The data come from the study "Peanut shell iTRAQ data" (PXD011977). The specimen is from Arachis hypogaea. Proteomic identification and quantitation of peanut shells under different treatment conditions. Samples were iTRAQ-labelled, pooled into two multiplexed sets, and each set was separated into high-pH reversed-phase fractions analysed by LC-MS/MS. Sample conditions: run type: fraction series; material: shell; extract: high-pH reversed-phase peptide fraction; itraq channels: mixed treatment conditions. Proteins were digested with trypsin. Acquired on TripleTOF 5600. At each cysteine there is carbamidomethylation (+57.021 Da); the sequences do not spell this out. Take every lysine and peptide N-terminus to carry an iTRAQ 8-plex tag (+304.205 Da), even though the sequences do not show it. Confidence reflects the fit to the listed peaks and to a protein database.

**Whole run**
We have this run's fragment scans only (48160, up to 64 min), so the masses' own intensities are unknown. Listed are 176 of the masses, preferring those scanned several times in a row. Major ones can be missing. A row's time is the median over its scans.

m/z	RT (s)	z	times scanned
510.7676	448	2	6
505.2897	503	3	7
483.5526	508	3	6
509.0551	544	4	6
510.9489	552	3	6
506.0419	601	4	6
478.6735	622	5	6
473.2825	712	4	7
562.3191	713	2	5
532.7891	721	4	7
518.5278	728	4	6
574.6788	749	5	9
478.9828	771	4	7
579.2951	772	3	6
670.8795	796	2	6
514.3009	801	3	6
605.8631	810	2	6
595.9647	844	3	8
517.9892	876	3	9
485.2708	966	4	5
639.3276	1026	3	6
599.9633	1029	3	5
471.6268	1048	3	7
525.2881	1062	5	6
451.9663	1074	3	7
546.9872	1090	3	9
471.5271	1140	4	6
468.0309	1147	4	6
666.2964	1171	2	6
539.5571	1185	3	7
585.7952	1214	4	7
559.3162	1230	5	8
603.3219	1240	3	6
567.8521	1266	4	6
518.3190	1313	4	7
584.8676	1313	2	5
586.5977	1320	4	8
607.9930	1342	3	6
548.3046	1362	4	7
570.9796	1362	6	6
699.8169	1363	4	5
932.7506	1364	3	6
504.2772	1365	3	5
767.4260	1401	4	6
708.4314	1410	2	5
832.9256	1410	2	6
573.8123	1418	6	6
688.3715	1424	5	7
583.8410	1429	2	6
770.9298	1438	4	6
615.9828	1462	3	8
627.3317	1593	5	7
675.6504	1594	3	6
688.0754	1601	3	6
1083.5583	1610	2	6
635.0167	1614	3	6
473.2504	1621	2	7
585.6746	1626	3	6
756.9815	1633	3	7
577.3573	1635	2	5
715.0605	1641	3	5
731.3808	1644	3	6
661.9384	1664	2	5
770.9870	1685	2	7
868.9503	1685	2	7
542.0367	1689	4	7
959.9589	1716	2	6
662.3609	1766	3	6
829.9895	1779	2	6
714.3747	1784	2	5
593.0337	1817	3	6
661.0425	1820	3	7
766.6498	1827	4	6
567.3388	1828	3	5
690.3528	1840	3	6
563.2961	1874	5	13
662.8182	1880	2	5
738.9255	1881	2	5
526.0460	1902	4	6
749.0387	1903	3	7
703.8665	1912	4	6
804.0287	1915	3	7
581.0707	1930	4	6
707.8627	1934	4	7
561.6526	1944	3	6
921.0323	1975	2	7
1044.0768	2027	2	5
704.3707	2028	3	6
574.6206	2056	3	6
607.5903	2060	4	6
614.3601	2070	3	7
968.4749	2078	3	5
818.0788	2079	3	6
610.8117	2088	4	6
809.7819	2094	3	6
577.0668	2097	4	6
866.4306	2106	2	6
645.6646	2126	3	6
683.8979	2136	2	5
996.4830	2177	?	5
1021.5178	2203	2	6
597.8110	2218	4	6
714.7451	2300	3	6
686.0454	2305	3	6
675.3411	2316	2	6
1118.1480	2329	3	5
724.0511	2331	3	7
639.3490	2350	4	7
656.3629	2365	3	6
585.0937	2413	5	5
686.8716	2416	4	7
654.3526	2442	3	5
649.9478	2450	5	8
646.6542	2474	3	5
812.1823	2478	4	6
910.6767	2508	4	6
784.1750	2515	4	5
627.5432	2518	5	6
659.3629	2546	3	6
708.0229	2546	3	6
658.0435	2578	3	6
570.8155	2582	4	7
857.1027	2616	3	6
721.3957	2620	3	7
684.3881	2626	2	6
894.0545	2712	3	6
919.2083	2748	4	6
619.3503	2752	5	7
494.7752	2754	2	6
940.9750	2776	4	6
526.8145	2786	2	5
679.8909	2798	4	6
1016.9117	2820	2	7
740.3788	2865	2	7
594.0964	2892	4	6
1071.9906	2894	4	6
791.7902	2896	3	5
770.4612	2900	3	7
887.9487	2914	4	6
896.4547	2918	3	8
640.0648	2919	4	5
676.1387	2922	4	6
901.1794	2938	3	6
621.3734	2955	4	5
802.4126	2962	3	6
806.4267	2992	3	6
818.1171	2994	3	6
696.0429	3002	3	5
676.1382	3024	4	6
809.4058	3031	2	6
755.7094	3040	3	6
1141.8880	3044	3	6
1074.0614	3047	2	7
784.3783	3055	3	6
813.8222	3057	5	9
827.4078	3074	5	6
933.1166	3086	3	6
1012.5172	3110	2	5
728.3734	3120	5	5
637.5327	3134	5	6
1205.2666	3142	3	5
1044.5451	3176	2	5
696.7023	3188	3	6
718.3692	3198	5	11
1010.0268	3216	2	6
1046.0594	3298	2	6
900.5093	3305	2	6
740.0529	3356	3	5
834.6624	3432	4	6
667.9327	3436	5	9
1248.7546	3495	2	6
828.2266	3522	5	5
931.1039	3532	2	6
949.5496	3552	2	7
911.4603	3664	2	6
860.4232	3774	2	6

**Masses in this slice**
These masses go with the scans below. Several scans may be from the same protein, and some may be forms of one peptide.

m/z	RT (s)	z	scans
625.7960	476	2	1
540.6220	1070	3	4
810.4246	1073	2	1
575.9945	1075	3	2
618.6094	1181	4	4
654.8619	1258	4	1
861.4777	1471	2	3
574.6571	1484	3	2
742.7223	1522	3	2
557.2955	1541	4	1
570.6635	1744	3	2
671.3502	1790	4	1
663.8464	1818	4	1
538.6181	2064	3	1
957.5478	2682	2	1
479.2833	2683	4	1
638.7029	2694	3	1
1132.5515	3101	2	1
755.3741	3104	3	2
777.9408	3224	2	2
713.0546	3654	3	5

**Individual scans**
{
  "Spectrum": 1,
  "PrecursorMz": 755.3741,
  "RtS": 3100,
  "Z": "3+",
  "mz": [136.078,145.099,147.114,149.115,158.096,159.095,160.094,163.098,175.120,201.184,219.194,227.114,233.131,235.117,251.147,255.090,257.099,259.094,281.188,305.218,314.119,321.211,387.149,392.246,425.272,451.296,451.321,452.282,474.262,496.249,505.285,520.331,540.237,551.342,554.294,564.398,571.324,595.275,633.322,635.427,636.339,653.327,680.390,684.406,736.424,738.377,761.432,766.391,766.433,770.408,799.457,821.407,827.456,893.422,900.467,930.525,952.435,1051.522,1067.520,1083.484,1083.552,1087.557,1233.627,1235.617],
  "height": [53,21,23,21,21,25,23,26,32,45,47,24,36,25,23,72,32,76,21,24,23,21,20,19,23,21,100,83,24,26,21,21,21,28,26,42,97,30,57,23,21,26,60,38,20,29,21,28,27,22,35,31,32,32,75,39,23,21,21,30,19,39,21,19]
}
What each peak is: 175.12 [y1 +R] | 474.26 [y4 +LAD] | 571.32 [y5 +P] | 684.41 [y6 +L] | 900.47 [y8 +SE] | 452.28 [b1 +F] | 551.34 [b2 +V] | 680.39 [b3 +E] | 827.46 [b4 +F] | 1233.63 [b8] | 554.29 [y5-NH3] | 136.08 [imm. Y]
Shortlist:
#1 FVEFYGEGMSELPLADR	secure
From: a variant or close relative of Aconitate hydratase (Ahy_A03g015651, A0A445E1C3)

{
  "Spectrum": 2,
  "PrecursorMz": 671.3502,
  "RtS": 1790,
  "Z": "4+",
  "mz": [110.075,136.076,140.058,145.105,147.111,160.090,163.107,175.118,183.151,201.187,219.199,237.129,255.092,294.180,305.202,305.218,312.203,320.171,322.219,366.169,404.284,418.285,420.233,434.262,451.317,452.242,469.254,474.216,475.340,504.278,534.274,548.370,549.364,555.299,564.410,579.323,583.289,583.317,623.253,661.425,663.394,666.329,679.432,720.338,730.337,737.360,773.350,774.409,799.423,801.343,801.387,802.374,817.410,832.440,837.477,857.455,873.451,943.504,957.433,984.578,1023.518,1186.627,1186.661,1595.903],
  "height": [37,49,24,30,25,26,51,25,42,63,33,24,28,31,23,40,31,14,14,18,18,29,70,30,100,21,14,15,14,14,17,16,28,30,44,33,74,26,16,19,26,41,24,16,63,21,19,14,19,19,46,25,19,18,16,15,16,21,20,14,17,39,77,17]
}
What each peak is: 451.32 [y1 +K] | 564.41 [y2 +L] | 679.43 [y3 +D] | 1186.66 [y7] | 420.23 [b1 +D] | 730.34 [b3 +YM(ox)] | 801.39 [b4 +A] | 661.43 [y3-H2O] | 555.30 [a2] | 136.08 [imm. Y]
Shortlist:
#1 DYM(ox)APSTPITVPWSHDLK	probable
From: Inosine-5'-monophosphate dehydrogenase (Ahy_A02g006598, A0A445EAD2)

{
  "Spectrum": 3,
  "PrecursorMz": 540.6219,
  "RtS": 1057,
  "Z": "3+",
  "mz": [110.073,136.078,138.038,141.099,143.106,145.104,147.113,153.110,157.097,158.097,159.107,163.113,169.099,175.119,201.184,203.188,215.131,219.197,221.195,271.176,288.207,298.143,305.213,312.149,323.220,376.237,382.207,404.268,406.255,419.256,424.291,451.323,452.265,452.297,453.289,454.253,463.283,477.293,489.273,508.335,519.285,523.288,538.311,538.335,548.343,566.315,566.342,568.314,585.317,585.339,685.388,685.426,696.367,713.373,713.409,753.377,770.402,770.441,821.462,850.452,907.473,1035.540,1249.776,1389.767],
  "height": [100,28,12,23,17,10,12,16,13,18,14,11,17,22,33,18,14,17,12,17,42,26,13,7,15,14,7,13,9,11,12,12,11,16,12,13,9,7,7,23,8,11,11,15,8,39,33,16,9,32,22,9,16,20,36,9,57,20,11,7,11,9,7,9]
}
What each peak is: 175.12 [y1 +R] | 288.21 [y2 +L] | 585.34 [y5 +PAE] | 770.40 [y7 +GQ] | 566.32 [b2 +FN] | 850.45 [b4 +FH] | 907.47 [b5 +G] | 1035.54 [b6 +Q] | 271.18 [y2-NH3] | 568.31 [y5-NH3] | 753.38 [y7-NH3] | 696.37 [b3-NH3] | 424.29 [a1] | 538.34 [a2] | 685.39 [a3] | 110.07 [imm. H] | 305.21 [whole tag]
Shortlist:
#1 FNFHGQPAELR	secure
From: Aconitate hydratase (Ahy_A03g015651, A0A445E1C3)

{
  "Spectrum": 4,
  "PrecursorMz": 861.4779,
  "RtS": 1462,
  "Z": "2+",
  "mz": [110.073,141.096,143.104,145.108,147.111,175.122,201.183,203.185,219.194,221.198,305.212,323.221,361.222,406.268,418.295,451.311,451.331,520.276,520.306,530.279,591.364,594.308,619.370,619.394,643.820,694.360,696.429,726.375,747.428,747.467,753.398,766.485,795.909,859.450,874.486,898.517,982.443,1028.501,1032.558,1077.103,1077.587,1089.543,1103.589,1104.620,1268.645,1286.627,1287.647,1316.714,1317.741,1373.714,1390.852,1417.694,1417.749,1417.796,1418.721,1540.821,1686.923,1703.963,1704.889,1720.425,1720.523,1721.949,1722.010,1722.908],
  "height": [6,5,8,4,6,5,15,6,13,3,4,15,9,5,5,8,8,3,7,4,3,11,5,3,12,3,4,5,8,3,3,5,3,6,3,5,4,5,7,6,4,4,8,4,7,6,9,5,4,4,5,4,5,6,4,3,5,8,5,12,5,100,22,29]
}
What each peak is: 175.12 [y1 +R] | 361.22 [y3 +VS] | 874.49 [y8] | 1032.56 [y10 +GT] | 1103.59 [y11 +A] | 1316.71 [y13 +NV] | 406.27 [b1 +T] | 520.31 [b2 +N] | 619.37 [b3 +V] | 747.43 [b5 +AG] | 305.21 [whole tag]
Shortlist:
#1 TNVAGTLTLADVSR	probable
From: UDP-glucose 4,6-dehydratase (Ahy_A07g037085, A0A445CHU1)

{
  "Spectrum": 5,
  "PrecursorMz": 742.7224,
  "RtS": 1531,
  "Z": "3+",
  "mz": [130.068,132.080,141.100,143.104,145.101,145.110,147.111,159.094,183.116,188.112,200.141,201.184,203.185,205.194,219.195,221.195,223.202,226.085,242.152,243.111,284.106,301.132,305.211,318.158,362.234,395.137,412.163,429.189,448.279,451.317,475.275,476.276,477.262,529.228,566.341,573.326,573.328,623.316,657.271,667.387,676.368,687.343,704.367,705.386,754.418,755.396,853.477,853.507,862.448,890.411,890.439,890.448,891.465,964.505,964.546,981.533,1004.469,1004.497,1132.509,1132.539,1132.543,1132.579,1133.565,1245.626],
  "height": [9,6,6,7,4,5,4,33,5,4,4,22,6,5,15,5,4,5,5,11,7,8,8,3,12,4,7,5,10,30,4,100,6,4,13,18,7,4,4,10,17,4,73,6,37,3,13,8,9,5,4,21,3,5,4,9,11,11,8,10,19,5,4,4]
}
What each peak is: 451.32 [y1 +K] | 566.34 [y2 +D] | 667.39 [y3 +T] | 754.42 [y4 +S] | 981.53 [y6 +QV] | 362.23 [b1 +G] | 476.28 [b2 +N] | 573.33 [b3 +P] | 704.37 [b4 +M] | 890.45 [b5 +W] | 1004.50 [b6 +N] | 1132.54 [b7 +Q] | 1245.63 [b8 +L] | 687.34 [b4-NH3] | 448.28 [a2] | 676.37 [a4] | 862.45 [a5] | 429.19 [internal WNQ] | 159.09 [imm. W] | 305.21 [whole tag]
Shortlist:
#1 GNPMWNQLQVSTDK	secure
From: Aconitate hydratase (Ahy_A03g015651, A0A445E1C3)

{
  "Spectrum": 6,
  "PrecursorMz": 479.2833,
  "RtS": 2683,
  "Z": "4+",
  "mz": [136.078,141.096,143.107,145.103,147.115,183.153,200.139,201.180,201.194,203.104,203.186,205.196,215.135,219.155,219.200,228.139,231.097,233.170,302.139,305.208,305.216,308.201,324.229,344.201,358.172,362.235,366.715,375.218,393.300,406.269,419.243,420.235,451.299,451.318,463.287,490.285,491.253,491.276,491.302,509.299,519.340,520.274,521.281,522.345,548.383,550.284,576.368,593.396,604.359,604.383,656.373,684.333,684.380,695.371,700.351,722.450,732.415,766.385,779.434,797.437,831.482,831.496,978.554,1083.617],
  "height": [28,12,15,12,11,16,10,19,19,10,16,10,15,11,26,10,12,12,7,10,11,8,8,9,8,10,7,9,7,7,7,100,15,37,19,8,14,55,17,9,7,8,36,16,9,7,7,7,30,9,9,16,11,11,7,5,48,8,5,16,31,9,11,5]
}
What each peak is: 451.32 [y1 +K] | 522.35 [y2 +A] | 593.40 [y3 +A] | 1083.62 [y7] | 420.24 [b1 +D] | 491.28 [b2 +A] | 604.36 [b3 +I] | 732.42 [b4 +Q] | 831.48 [b5 +V] | 978.55 [b6 +F] | 463.29 [a2] | 576.37 [a3]
Shortlist:
#1 DAIQVFLTEAAK	secure
From: VHS domain-containing protein (DS421_19g639300, A0A6B9V3C6)

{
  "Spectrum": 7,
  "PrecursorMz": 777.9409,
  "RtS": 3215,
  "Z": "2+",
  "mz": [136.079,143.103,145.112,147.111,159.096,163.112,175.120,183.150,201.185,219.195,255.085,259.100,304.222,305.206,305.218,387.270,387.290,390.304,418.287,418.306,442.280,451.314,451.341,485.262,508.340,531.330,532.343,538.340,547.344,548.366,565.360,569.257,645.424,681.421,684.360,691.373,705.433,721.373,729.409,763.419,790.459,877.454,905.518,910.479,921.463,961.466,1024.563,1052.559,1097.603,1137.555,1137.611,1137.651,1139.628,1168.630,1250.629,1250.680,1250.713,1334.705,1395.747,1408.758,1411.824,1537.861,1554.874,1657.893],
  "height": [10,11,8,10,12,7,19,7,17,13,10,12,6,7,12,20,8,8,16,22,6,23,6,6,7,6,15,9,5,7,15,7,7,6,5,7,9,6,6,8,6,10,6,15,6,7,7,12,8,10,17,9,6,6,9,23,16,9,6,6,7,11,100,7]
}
What each peak is: 175.12 [y1 +R] | 387.27 [y3 +VI] | 763.42 [y6 +NFD] | 910.48 [y7 +F] | 1137.61 [y9 +NL] | 532.34 [b2 +LN] | 645.42 [b3 +L] | 1168.63 [b7] | 1250.68 [b8-NH3] | 390.30 [a1]
Shortlist:
#1 LNLFNFDVIR	secure
From: Inositol-tetrakisphosphate 1-kinase (ITPK1, A0A0U3DVB5)

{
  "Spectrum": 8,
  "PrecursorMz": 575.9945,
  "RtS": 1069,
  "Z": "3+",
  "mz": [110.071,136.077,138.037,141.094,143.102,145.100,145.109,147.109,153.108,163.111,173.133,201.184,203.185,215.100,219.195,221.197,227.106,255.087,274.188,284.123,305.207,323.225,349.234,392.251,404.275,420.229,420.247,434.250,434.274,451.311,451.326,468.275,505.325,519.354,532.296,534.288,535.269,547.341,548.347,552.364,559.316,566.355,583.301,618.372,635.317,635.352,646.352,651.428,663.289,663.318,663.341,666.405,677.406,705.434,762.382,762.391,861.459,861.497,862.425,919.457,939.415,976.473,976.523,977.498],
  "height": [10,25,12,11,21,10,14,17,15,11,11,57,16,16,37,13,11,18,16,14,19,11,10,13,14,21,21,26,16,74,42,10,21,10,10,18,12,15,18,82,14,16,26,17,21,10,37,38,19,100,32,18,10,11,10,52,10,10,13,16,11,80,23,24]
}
What each peak is: 451.31 [y1 +K] | 552.36 [y2 +T] | 651.43 [y3 +V] | 420.25 [b1 +D] | 534.29 [b2 +N] | 663.32 [b3 +E] | 762.39 [b4 +V] | 861.46 [b5 +V] | 976.47 [b6 +D] | 392.25 [a1]
Shortlist:
#1 DNEVVDVVTK	secure
From: Inosine-5'-monophosphate dehydrogenase (Ahy_A02g006598, A0A445EAD2)

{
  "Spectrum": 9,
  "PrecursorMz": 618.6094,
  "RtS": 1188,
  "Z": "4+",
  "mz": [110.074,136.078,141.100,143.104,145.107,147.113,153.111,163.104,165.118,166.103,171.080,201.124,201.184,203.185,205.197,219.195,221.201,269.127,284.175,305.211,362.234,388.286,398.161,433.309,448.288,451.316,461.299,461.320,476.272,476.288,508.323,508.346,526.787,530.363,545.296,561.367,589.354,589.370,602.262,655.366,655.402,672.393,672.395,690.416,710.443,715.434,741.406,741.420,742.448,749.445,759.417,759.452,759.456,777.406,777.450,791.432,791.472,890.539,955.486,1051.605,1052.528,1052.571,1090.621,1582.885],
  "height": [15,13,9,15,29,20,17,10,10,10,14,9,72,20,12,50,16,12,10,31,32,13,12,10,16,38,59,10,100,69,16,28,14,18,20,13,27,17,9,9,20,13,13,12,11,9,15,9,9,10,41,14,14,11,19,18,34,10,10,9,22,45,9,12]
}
What each peak is: 451.32 [y1 +K] | 508.35 [y2 +G] | 655.40 [y3 +F] | 1052.57 [y8] | 526.79 [y8^2] | 791.47 [y10^2 +PK] | 362.23 [b1 +G] | 476.27 [b2 +N] | 589.35 [b3 +L] | 690.42 [b4 +T] | 777.45 [b5 +S] | 890.54 [b6 +L] | 710.44 [b8^2 +PK] | 433.31 [y1-H2O] | 672.40 [b4-H2O] | 759.42 [b5-H2O] | 448.29 [a2] | 561.37 [a3] | 749.45 [a5] | 269.13 [internal PGGG] | 305.21 [whole tag]
Shortlist:
#1 GNLTSLPKPGGGEFGK	secure
From: Aconitate hydratase (Ahy_A03g015651, A0A445E1C3)

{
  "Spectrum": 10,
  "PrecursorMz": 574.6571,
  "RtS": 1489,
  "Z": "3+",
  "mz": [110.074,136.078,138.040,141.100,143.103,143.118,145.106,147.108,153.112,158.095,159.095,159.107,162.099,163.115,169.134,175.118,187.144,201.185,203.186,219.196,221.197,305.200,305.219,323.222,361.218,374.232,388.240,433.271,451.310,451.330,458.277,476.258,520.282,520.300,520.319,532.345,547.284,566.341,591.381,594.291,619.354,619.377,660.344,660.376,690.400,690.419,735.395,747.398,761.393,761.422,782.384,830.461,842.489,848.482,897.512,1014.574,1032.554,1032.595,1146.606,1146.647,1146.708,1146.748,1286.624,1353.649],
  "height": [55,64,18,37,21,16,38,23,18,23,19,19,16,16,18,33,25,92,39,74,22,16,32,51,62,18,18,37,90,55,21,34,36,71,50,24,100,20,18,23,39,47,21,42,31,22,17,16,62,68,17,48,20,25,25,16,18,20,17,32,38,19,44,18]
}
Same neutral mass as scan 4, at another charge and at about the same time. Recurring here: that scan's b2, b3, y1, y3 and y10.
What each peak is: 175.12 [y1 +R] | 361.22 [y3 +VS] | 547.28 [y5 +AD] | 660.38 [y6 +L] | 761.42 [y7 +T] | 1032.55 [y10 +GTL] | 520.30 [b2 +TN] | 619.38 [b3 +V] | 690.40 [b4 +A] | 848.48 [b6 +GT] | 158.10 [y1-NH3] | 1014.57 [y10-H2O] | 830.46 [b6-H2O] | 591.38 [a3]
Shortlist:
#1 TNVAGTLTLADVSR	secure
From: UDP-glucose 4,6-dehydratase (Ahy_A07g037085, A0A445CHU1)

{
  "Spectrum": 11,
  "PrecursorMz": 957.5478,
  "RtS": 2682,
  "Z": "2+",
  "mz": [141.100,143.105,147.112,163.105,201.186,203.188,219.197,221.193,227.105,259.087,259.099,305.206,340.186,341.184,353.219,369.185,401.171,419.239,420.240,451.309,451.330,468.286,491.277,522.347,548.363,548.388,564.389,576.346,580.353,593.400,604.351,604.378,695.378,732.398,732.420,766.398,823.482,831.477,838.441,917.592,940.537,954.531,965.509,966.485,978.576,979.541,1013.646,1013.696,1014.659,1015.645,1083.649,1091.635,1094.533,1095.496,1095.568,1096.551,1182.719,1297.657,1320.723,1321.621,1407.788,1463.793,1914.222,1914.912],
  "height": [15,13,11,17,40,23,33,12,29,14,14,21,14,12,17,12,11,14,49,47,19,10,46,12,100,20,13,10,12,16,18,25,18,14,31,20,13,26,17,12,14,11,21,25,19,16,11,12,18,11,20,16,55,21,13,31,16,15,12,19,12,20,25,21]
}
The same neutral mass as scan 6, at another charge and at about the same time. The peaks in common include that scan's b2, b3, b4, b5, b6, y1, y2 and y3.
What each peak is: 451.31 [y1 +K] | 522.35 [y2 +A] | 593.40 [y3 +A] | 823.48 [y5 +TE] | 1083.65 [y7 +FL] | 1182.72 [y8 +V] | 420.24 [b1 +D] | 491.28 [b2 +A] | 604.35 [b3 +I] | 732.42 [b4 +Q] | 831.48 [b5 +V] | 978.58 [b6 +F] | 1091.64 [b7 +L] | 1463.79 [b11]
Shortlist:
#1 DAIQVFLTEAAK	secure
From: VHS domain-containing protein (DS421_19g639300, A0A6B9V3C6)

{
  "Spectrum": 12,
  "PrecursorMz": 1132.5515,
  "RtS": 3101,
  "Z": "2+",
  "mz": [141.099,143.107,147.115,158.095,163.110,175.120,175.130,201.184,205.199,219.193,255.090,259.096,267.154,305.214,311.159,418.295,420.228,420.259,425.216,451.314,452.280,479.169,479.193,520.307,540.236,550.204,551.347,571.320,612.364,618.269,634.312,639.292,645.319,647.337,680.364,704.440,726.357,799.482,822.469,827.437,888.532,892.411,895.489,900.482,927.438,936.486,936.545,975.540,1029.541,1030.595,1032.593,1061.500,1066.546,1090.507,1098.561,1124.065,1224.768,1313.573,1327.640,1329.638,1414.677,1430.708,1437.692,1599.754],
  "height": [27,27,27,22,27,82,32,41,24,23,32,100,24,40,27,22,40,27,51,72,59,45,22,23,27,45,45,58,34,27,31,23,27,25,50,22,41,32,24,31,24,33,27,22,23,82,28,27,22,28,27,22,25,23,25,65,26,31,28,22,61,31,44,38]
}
Same neutral mass as scan 1, at another charge and at about the same time. Recurring here: scan 1's b1, b2, y1, y5 and y8.
What each peak is: 175.12 [y1 +R] | 571.32 [y5] | 900.48 [y8 +SEL] | 1437.69 [y13] | 452.28 [b1 +F] | 551.35 [b2 +V] | 158.10 [y1-NH3] | 1029.54 [b6-H2O] | 1124.07 [precursor-NH3^2] | 305.21 [whole tag]
Shortlist:
#1 FVEFYGEGMSELPLADR	probable
From: a variant or close relative of Aconitate hydratase (Ahy_A03g015651, A0A445E1C3)

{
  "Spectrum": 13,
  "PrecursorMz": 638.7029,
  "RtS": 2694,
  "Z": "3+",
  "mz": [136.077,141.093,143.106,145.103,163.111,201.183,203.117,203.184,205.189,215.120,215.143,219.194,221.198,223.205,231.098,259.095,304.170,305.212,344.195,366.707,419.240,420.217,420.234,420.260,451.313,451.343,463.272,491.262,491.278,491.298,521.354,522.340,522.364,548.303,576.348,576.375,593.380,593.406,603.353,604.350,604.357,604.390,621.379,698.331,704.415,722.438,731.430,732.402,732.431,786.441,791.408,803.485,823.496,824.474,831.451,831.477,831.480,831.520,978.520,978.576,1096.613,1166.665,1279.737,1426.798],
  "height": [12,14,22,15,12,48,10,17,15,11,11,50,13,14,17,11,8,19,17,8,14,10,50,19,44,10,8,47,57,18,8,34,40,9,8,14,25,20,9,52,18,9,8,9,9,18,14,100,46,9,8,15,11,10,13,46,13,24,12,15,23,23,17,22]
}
Same neutral mass as scan 11, in a different charge state and at about the same time. The peaks in common include that scan's b1, b2, b3, b4, b5, y1 and y5.
What each peak is: 451.31 [y1 +K] | 522.36 [y2 +A] | 722.44 [y4 +EA] | 823.50 [y5 +T] | 420.23 [b1 +D] | 491.28 [b2 +A] | 604.36 [b3 +I] | 732.43 [b4 +Q] | 831.48 [b5 +V] | 704.42 [y4-H2O] | 576.38 [a3] | 305.21 [whole tag]
Shortlist:
#1 DAIQVFLTEAAK	secure
From: VHS domain-containing protein (DS421_19g639300, A0A6B9V3C6)

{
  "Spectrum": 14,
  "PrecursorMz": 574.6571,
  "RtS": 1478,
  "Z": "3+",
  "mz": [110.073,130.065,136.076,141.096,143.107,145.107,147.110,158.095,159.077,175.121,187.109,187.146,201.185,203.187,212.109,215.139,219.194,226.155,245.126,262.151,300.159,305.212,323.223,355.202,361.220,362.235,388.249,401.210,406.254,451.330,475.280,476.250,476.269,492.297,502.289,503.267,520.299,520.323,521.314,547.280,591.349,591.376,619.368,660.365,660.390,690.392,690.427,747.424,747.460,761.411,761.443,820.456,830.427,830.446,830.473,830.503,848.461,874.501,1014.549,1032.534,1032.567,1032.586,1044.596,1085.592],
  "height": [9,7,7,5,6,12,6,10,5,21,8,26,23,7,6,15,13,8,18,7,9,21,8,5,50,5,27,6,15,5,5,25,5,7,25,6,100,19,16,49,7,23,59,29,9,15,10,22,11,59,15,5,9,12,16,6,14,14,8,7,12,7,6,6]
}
Same precursor as scan 10 and at about the same time. Shared peaks include that scan's b2, b3, y1, y3, y5, y6, y7 and y10.
What each peak is: 175.12 [y1 +R] | 262.15 [y2 +S] | 361.22 [y3 +V] | 476.25 [y4 +D] | 547.28 [y5 +A] | 660.37 [y6 +L] | 761.41 [y7 +T] | 874.50 [y8 +L] | 1032.57 [y10 +GT] | 406.25 [b1 +T] | 520.30 [b2 +N] | 619.37 [b3 +V] | 747.42 [b5 +AG] | 848.46 [b6 +T] | 158.10 [y1-NH3] | 245.13 [y2-NH3] | 1014.55 [y10-H2O] | 1085.59 [y11-H2O] | 502.29 [b2-H2O] | 830.47 [b6-H2O] | 1044.60 [b8-H2O] | 591.38 [a3] | 159.08 [internal GT] | 187.11 [internal VS] | 215.14 [internal TL] | 305.21 [whole tag]
Shortlist:
#1 TNVAGTLTLADVSR	secure
From: UDP-glucose 4,6-dehydratase (Ahy_A07g037085, A0A445CHU1)

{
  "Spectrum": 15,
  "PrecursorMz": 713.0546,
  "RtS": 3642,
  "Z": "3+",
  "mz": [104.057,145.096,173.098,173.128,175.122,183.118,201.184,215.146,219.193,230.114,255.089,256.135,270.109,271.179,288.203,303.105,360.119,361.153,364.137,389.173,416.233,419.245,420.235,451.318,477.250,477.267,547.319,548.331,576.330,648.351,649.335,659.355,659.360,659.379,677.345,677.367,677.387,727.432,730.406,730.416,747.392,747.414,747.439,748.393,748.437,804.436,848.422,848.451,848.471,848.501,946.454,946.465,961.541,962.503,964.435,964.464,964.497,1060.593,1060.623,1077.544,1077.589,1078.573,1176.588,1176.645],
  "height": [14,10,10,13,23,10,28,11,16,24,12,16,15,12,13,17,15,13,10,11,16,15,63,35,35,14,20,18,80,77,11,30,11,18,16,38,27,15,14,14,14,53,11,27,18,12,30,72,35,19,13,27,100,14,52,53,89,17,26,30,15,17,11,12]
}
What each peak is: 175.12 [y1 +R] | 288.20 [y2 +L] | 419.25 [y3 +M] | 648.35 [y5 +TQ] | 747.41 [y6 +V] | 848.47 [y7 +T] | 961.54 [y8 +L] | 1060.62 [y9 +V] | 420.24 [b1 +N(deam)] | 477.27 [b2 +G] | 576.33 [b3 +V] | 677.39 [b4 +T] | 964.50 [b7 +ATD] | 1077.59 [b8 +L] | 1176.65 [b9 +V] | 271.18 [y2-NH3] | 659.36 [b4-H2O] | 730.41 [b5-H2O] | 946.47 [b7-H2O] | 548.33 [a3] | 230.11 [internal TQ] | 361.15 [internal TQM]
Shortlist:
#1 N(deam)GVTATDLVLTVTQMLR	secure
From: Aconitate hydratase (Ahy_A03g015651, A0A445E1C3)

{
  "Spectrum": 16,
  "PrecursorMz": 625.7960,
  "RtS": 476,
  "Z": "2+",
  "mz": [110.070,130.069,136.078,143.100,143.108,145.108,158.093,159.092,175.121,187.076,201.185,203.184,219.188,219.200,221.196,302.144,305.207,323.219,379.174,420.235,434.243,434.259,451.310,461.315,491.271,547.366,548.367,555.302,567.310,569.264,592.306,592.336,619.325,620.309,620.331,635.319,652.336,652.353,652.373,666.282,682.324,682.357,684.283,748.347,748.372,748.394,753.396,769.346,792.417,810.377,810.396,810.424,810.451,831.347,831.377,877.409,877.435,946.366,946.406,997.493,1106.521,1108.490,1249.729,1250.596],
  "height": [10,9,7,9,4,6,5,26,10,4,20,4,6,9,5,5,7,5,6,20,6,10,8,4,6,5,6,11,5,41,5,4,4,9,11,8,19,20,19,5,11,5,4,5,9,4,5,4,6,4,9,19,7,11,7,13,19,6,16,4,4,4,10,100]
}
What each peak is: 175.12 [y1 +R] | 569.26 [y5] | 684.28 [y6 +N(deam)] | 831.38 [y7 +F] | 420.24 [b1 +D] | 567.31 [b2 +F] | 682.32 [b3 +N(deam)] | 158.09 [y1-NH3] | 302.14 [y3-NH3] | 666.28 [y6-H2O] | 1250.60 [precursor] | 136.08 [imm. Y]
Shortlist:
#1 DFN(deam)SYGSR	probable
From: Aconitate hydratase (Ahy_A03g015651, A0A445E1C3)

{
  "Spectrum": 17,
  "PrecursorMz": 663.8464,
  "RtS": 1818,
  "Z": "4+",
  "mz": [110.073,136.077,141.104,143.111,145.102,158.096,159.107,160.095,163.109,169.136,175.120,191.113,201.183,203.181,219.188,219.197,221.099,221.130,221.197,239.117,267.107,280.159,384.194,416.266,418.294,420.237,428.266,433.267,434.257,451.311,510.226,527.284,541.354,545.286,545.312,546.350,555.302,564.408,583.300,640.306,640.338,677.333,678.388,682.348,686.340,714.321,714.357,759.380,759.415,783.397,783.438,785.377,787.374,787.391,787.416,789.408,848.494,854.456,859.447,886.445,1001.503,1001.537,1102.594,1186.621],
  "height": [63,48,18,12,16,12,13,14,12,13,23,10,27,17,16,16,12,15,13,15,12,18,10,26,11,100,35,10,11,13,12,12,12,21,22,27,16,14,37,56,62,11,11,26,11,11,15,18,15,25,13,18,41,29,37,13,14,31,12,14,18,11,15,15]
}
What each peak is: 451.31 [y1 +K] | 564.41 [y2 +L] | 545.31 [y6^2] | 420.24 [b1 +D] | 583.30 [b2 +Y] | 714.36 [b3 +M] | 785.38 [b4 +A] | 783.44 [y11-NH3^2] | 555.30 [a2] | 686.34 [a3] | 110.07 [imm. H] | 136.08 [imm. Y]
Shortlist:
#1 DYMAPSTPVTVPWSHDLK	probable
From: a variant or close relative of Inosine-5'-monophosphate dehydrogenase (Ahy_A02g006598, A0A445EAD2)

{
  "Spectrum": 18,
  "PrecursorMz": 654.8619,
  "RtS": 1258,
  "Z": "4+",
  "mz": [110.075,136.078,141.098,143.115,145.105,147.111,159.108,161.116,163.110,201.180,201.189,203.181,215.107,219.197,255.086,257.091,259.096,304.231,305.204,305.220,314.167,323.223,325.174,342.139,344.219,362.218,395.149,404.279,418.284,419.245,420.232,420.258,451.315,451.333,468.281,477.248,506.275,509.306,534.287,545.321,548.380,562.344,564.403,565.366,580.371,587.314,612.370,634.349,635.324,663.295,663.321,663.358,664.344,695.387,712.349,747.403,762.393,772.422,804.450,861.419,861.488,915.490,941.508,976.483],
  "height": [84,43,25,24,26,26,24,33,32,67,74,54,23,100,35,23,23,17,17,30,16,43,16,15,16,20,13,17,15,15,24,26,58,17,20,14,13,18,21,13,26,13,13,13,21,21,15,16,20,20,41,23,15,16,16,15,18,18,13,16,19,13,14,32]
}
Against scan 8, this peptide measures about 890.46 Da heavier. Recurring here: scan 8's b2, b3, b4, b6 and y1.
What each peak is: 451.32 [y1 +K] | 580.37 [y2 +E] | 420.23 [b1 +D] | 534.29 [b2 +N] | 663.32 [b3 +E] | 762.39 [b4 +V] | 976.48 [b6 +VD] | 562.34 [y2-H2O] | 506.28 [a2] | 635.32 [a3]
Shortlist:
#1 DNEVVDVVTKDDVEK	secure
From: Inosine-5'-monophosphate dehydrogenase (Ahy_A02g006598, A0A445EAD2)

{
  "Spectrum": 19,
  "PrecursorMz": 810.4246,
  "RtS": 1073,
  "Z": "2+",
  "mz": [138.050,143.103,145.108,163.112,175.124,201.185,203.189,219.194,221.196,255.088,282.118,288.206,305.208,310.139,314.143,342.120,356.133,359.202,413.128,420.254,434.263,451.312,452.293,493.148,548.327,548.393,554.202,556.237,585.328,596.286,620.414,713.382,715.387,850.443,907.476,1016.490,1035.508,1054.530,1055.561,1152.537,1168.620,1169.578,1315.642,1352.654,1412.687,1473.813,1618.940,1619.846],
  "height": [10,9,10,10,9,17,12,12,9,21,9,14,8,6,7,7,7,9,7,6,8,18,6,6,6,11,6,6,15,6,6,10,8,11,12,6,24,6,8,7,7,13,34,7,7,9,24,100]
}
Same neutral mass as scan 3, at another charge and at about the same time. Recurring here: that scan's b4, b5 and y5.
What each peak is: 585.33 [y5] | 1054.53 [y9] | 713.38 [b3 +FNF] | 850.44 [b4 +H] | 907.48 [b5 +G] | 1035.51 [b6 +Q] | 1315.64 [b9-NH3] | 1619.85 [precursor] | 305.21 [whole tag]
Shortlist:
#1 FNFHGQPAELR	secure
From: Aconitate hydratase (Ahy_A03g015651, A0A445E1C3)

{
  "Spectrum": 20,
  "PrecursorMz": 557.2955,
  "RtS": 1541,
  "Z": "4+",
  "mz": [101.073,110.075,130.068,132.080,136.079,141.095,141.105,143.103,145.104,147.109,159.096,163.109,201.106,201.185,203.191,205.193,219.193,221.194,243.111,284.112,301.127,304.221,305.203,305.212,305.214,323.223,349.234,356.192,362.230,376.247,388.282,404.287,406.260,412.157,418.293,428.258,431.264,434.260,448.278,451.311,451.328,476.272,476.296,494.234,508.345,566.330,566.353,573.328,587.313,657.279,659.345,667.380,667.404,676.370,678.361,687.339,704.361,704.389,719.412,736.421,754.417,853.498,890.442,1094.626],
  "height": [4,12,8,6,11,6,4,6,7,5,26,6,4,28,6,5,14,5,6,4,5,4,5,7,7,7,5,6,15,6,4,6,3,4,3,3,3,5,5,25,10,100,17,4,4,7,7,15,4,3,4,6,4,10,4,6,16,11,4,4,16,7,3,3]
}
The same neutral mass as scan 5, at another charge and at about the same time. Shared peaks include that scan's b1, b2, b3, b4, b5, y1, y2 and y4.
What each peak is: 451.31 [y1 +K] | 566.35 [y2 +D] | 667.40 [y3 +T] | 754.42 [y4 +S] | 853.50 [y5 +V] | 1094.63 [y7 +LQ] | 362.23 [b1 +G] | 476.27 [b2 +N] | 573.33 [b3 +P] | 704.36 [b4 +M] | 890.44 [b5 +W] | 736.42 [y4-H2O] | 687.34 [b4-NH3] | 448.28 [a2] | 676.37 [a4] | 356.19 [internal NQL] | 657.28 [internal PMWNQ] | 305.21 [whole tag]
Shortlist:
#1 GNPMWNQLQVSTDK	secure
From: Aconitate hydratase (Ahy_A03g015651, A0A445E1C3)

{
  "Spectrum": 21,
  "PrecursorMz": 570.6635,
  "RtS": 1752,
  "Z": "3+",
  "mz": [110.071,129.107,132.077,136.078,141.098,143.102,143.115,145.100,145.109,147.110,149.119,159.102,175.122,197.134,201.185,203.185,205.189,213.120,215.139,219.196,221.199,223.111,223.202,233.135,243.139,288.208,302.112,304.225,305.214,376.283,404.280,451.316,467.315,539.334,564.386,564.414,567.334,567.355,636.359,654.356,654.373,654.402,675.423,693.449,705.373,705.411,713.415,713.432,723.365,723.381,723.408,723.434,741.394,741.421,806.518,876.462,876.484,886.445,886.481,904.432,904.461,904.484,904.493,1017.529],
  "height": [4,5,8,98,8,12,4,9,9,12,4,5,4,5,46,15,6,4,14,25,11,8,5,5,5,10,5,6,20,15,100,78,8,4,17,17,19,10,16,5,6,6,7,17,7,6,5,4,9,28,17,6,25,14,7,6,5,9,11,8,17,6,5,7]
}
What each peak is: 451.32 [y1 +K] | 564.41 [y2 +L] | 693.45 [y3 +E] | 806.52 [y4 +L] | 404.28 [b1 +V] | 567.36 [b2 +Y] | 654.37 [b3 +S] | 741.42 [b4 +S] | 904.46 [b5 +Y] | 675.42 [y3-H2O] | 636.36 [b3-H2O] | 723.41 [b4-H2O] | 886.45 [b5-H2O] | 376.28 [a1] | 713.42 [a4] | 136.08 [imm. Y] | 305.21 [whole tag]
Shortlist:
#1 VYSSYLELK	secure
From: a variant or close relative of Aconitate hydratase (Ahy_A03g015651, A0A445E1C3)

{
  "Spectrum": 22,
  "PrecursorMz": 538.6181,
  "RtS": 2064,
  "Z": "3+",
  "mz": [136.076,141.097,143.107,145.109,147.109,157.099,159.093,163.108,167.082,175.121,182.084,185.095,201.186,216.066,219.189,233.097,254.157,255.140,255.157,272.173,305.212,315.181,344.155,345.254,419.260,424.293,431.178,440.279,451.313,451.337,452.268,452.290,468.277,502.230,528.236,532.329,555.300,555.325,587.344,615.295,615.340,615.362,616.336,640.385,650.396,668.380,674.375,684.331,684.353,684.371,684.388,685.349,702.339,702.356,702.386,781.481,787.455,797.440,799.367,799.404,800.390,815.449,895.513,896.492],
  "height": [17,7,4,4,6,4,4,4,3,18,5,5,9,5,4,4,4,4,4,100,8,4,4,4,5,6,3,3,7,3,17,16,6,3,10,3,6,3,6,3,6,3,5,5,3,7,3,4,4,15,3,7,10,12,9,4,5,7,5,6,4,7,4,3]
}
What each peak is: 175.12 [y1 +R] | 272.17 [y2 +P] | 502.23 [y4 +N(deam)D] | 702.34 [y6 +SL] | 799.40 [y7 +P] | 452.29 [b1 +F] | 615.34 [b2 +Y] | 702.39 [b3 +S] | 815.45 [b4 +L] | 185.10 [y3-H2O^2] | 684.33 [y6-H2O] | 684.37 [b3-H2O] | 797.44 [b4-H2O] | 424.29 [a1] | 587.34 [a2] | 674.38 [a3] | 431.18 [internal SLN(deam)D] | 528.24 [internal PSLN(deam)D] | 136.08 [imm. Y] | 305.21 [whole tag]
Shortlist:
#1 FYSLPSLN(deam)DPR	probable
From: Aconitate hydratase (Ahy_A03g015651, A0A445E1C3)

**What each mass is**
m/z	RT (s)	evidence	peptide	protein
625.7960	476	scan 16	DFN(deam)SYGSR	Aconitate hydratase (A0A445E1C3)
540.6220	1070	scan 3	FNFHGQPAELR	Aconitate hydratase (A0A445E1C3)
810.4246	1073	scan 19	FNFHGQPAELR	Aconitate hydratase (A0A445E1C3)
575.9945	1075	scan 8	DNEVVDVVTK	Inosine-5'-monophosphate dehydrogenase (A0A445EAD2)
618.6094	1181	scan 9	GNLTSLPKPGGGEFGK	Aconitate hydratase (A0A445E1C3)
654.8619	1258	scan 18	DNEVVDVVTKDDVEK	Inosine-5'-monophosphate dehydrogenase (A0A445EAD2)
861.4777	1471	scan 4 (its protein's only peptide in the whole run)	TNVAGTLTLADVSR	UDP-glucose 4,6-dehydratase (A0A445CHU1) (rests on one peptide)
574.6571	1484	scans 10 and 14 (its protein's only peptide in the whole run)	TNVAGTLTLADVSR	UDP-glucose 4,6-dehydratase (A0A445CHU1) (rests on one peptide)
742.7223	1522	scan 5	GNPMWNQLQVSTDK	Aconitate hydratase (A0A445E1C3)
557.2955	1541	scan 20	GNPMWNQLQVSTDK	Aconitate hydratase (A0A445E1C3)
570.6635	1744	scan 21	VYSSYLELK	a variant or close relative of Aconitate hydratase (A0A445E1C3)
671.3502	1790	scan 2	DYM(ox)APSTPITVPWSHDLK	Inosine-5'-monophosphate dehydrogenase (A0A445EAD2)
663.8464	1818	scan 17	DYMAPSTPVTVPWSHDLK	a variant or close relative of Inosine-5'-monophosphate dehydrogenase (A0A445EAD2)
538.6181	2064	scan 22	FYSLPSLN(deam)DPR	Aconitate hydratase (A0A445E1C3)
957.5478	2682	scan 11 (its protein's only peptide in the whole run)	DAIQVFLTEAAK	VHS domain-containing protein (A0A6B9V3C6) (rests on one peptide)
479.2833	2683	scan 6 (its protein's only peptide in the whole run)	DAIQVFLTEAAK	VHS domain-containing protein (A0A6B9V3C6) (rests on one peptide)
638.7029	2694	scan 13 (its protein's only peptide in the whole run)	DAIQVFLTEAAK	VHS domain-containing protein (A0A6B9V3C6) (rests on one peptide)
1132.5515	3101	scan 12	FVEFYGEGMSELPLADR	a variant or close relative of Aconitate hydratase (A0A445E1C3)
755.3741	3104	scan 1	FVEFYGEGMSELPLADR	a variant or close relative of Aconitate hydratase (A0A445E1C3)
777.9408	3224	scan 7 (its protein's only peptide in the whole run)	LNLFNFDVIR	ITPK1 (rests on one peptide)
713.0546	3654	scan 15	N(deam)GVTATDLVLTVTQMLR	Aconitate hydratase (A0A445E1C3)

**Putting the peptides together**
- Scans 1, 3, 5, 9, 12, 15, 16, 19, 20, 21 and 22: 8 peptides of Aconitate hydratase (Ahy_A03g015651, A0A445E1C3) or of its close relatives.
- Scans 2, 8, 17 and 18: 4 peptides of Inosine-5'-monophosphate dehydrogenase (Ahy_A02g006598, A0A445EAD2) or of its close relatives.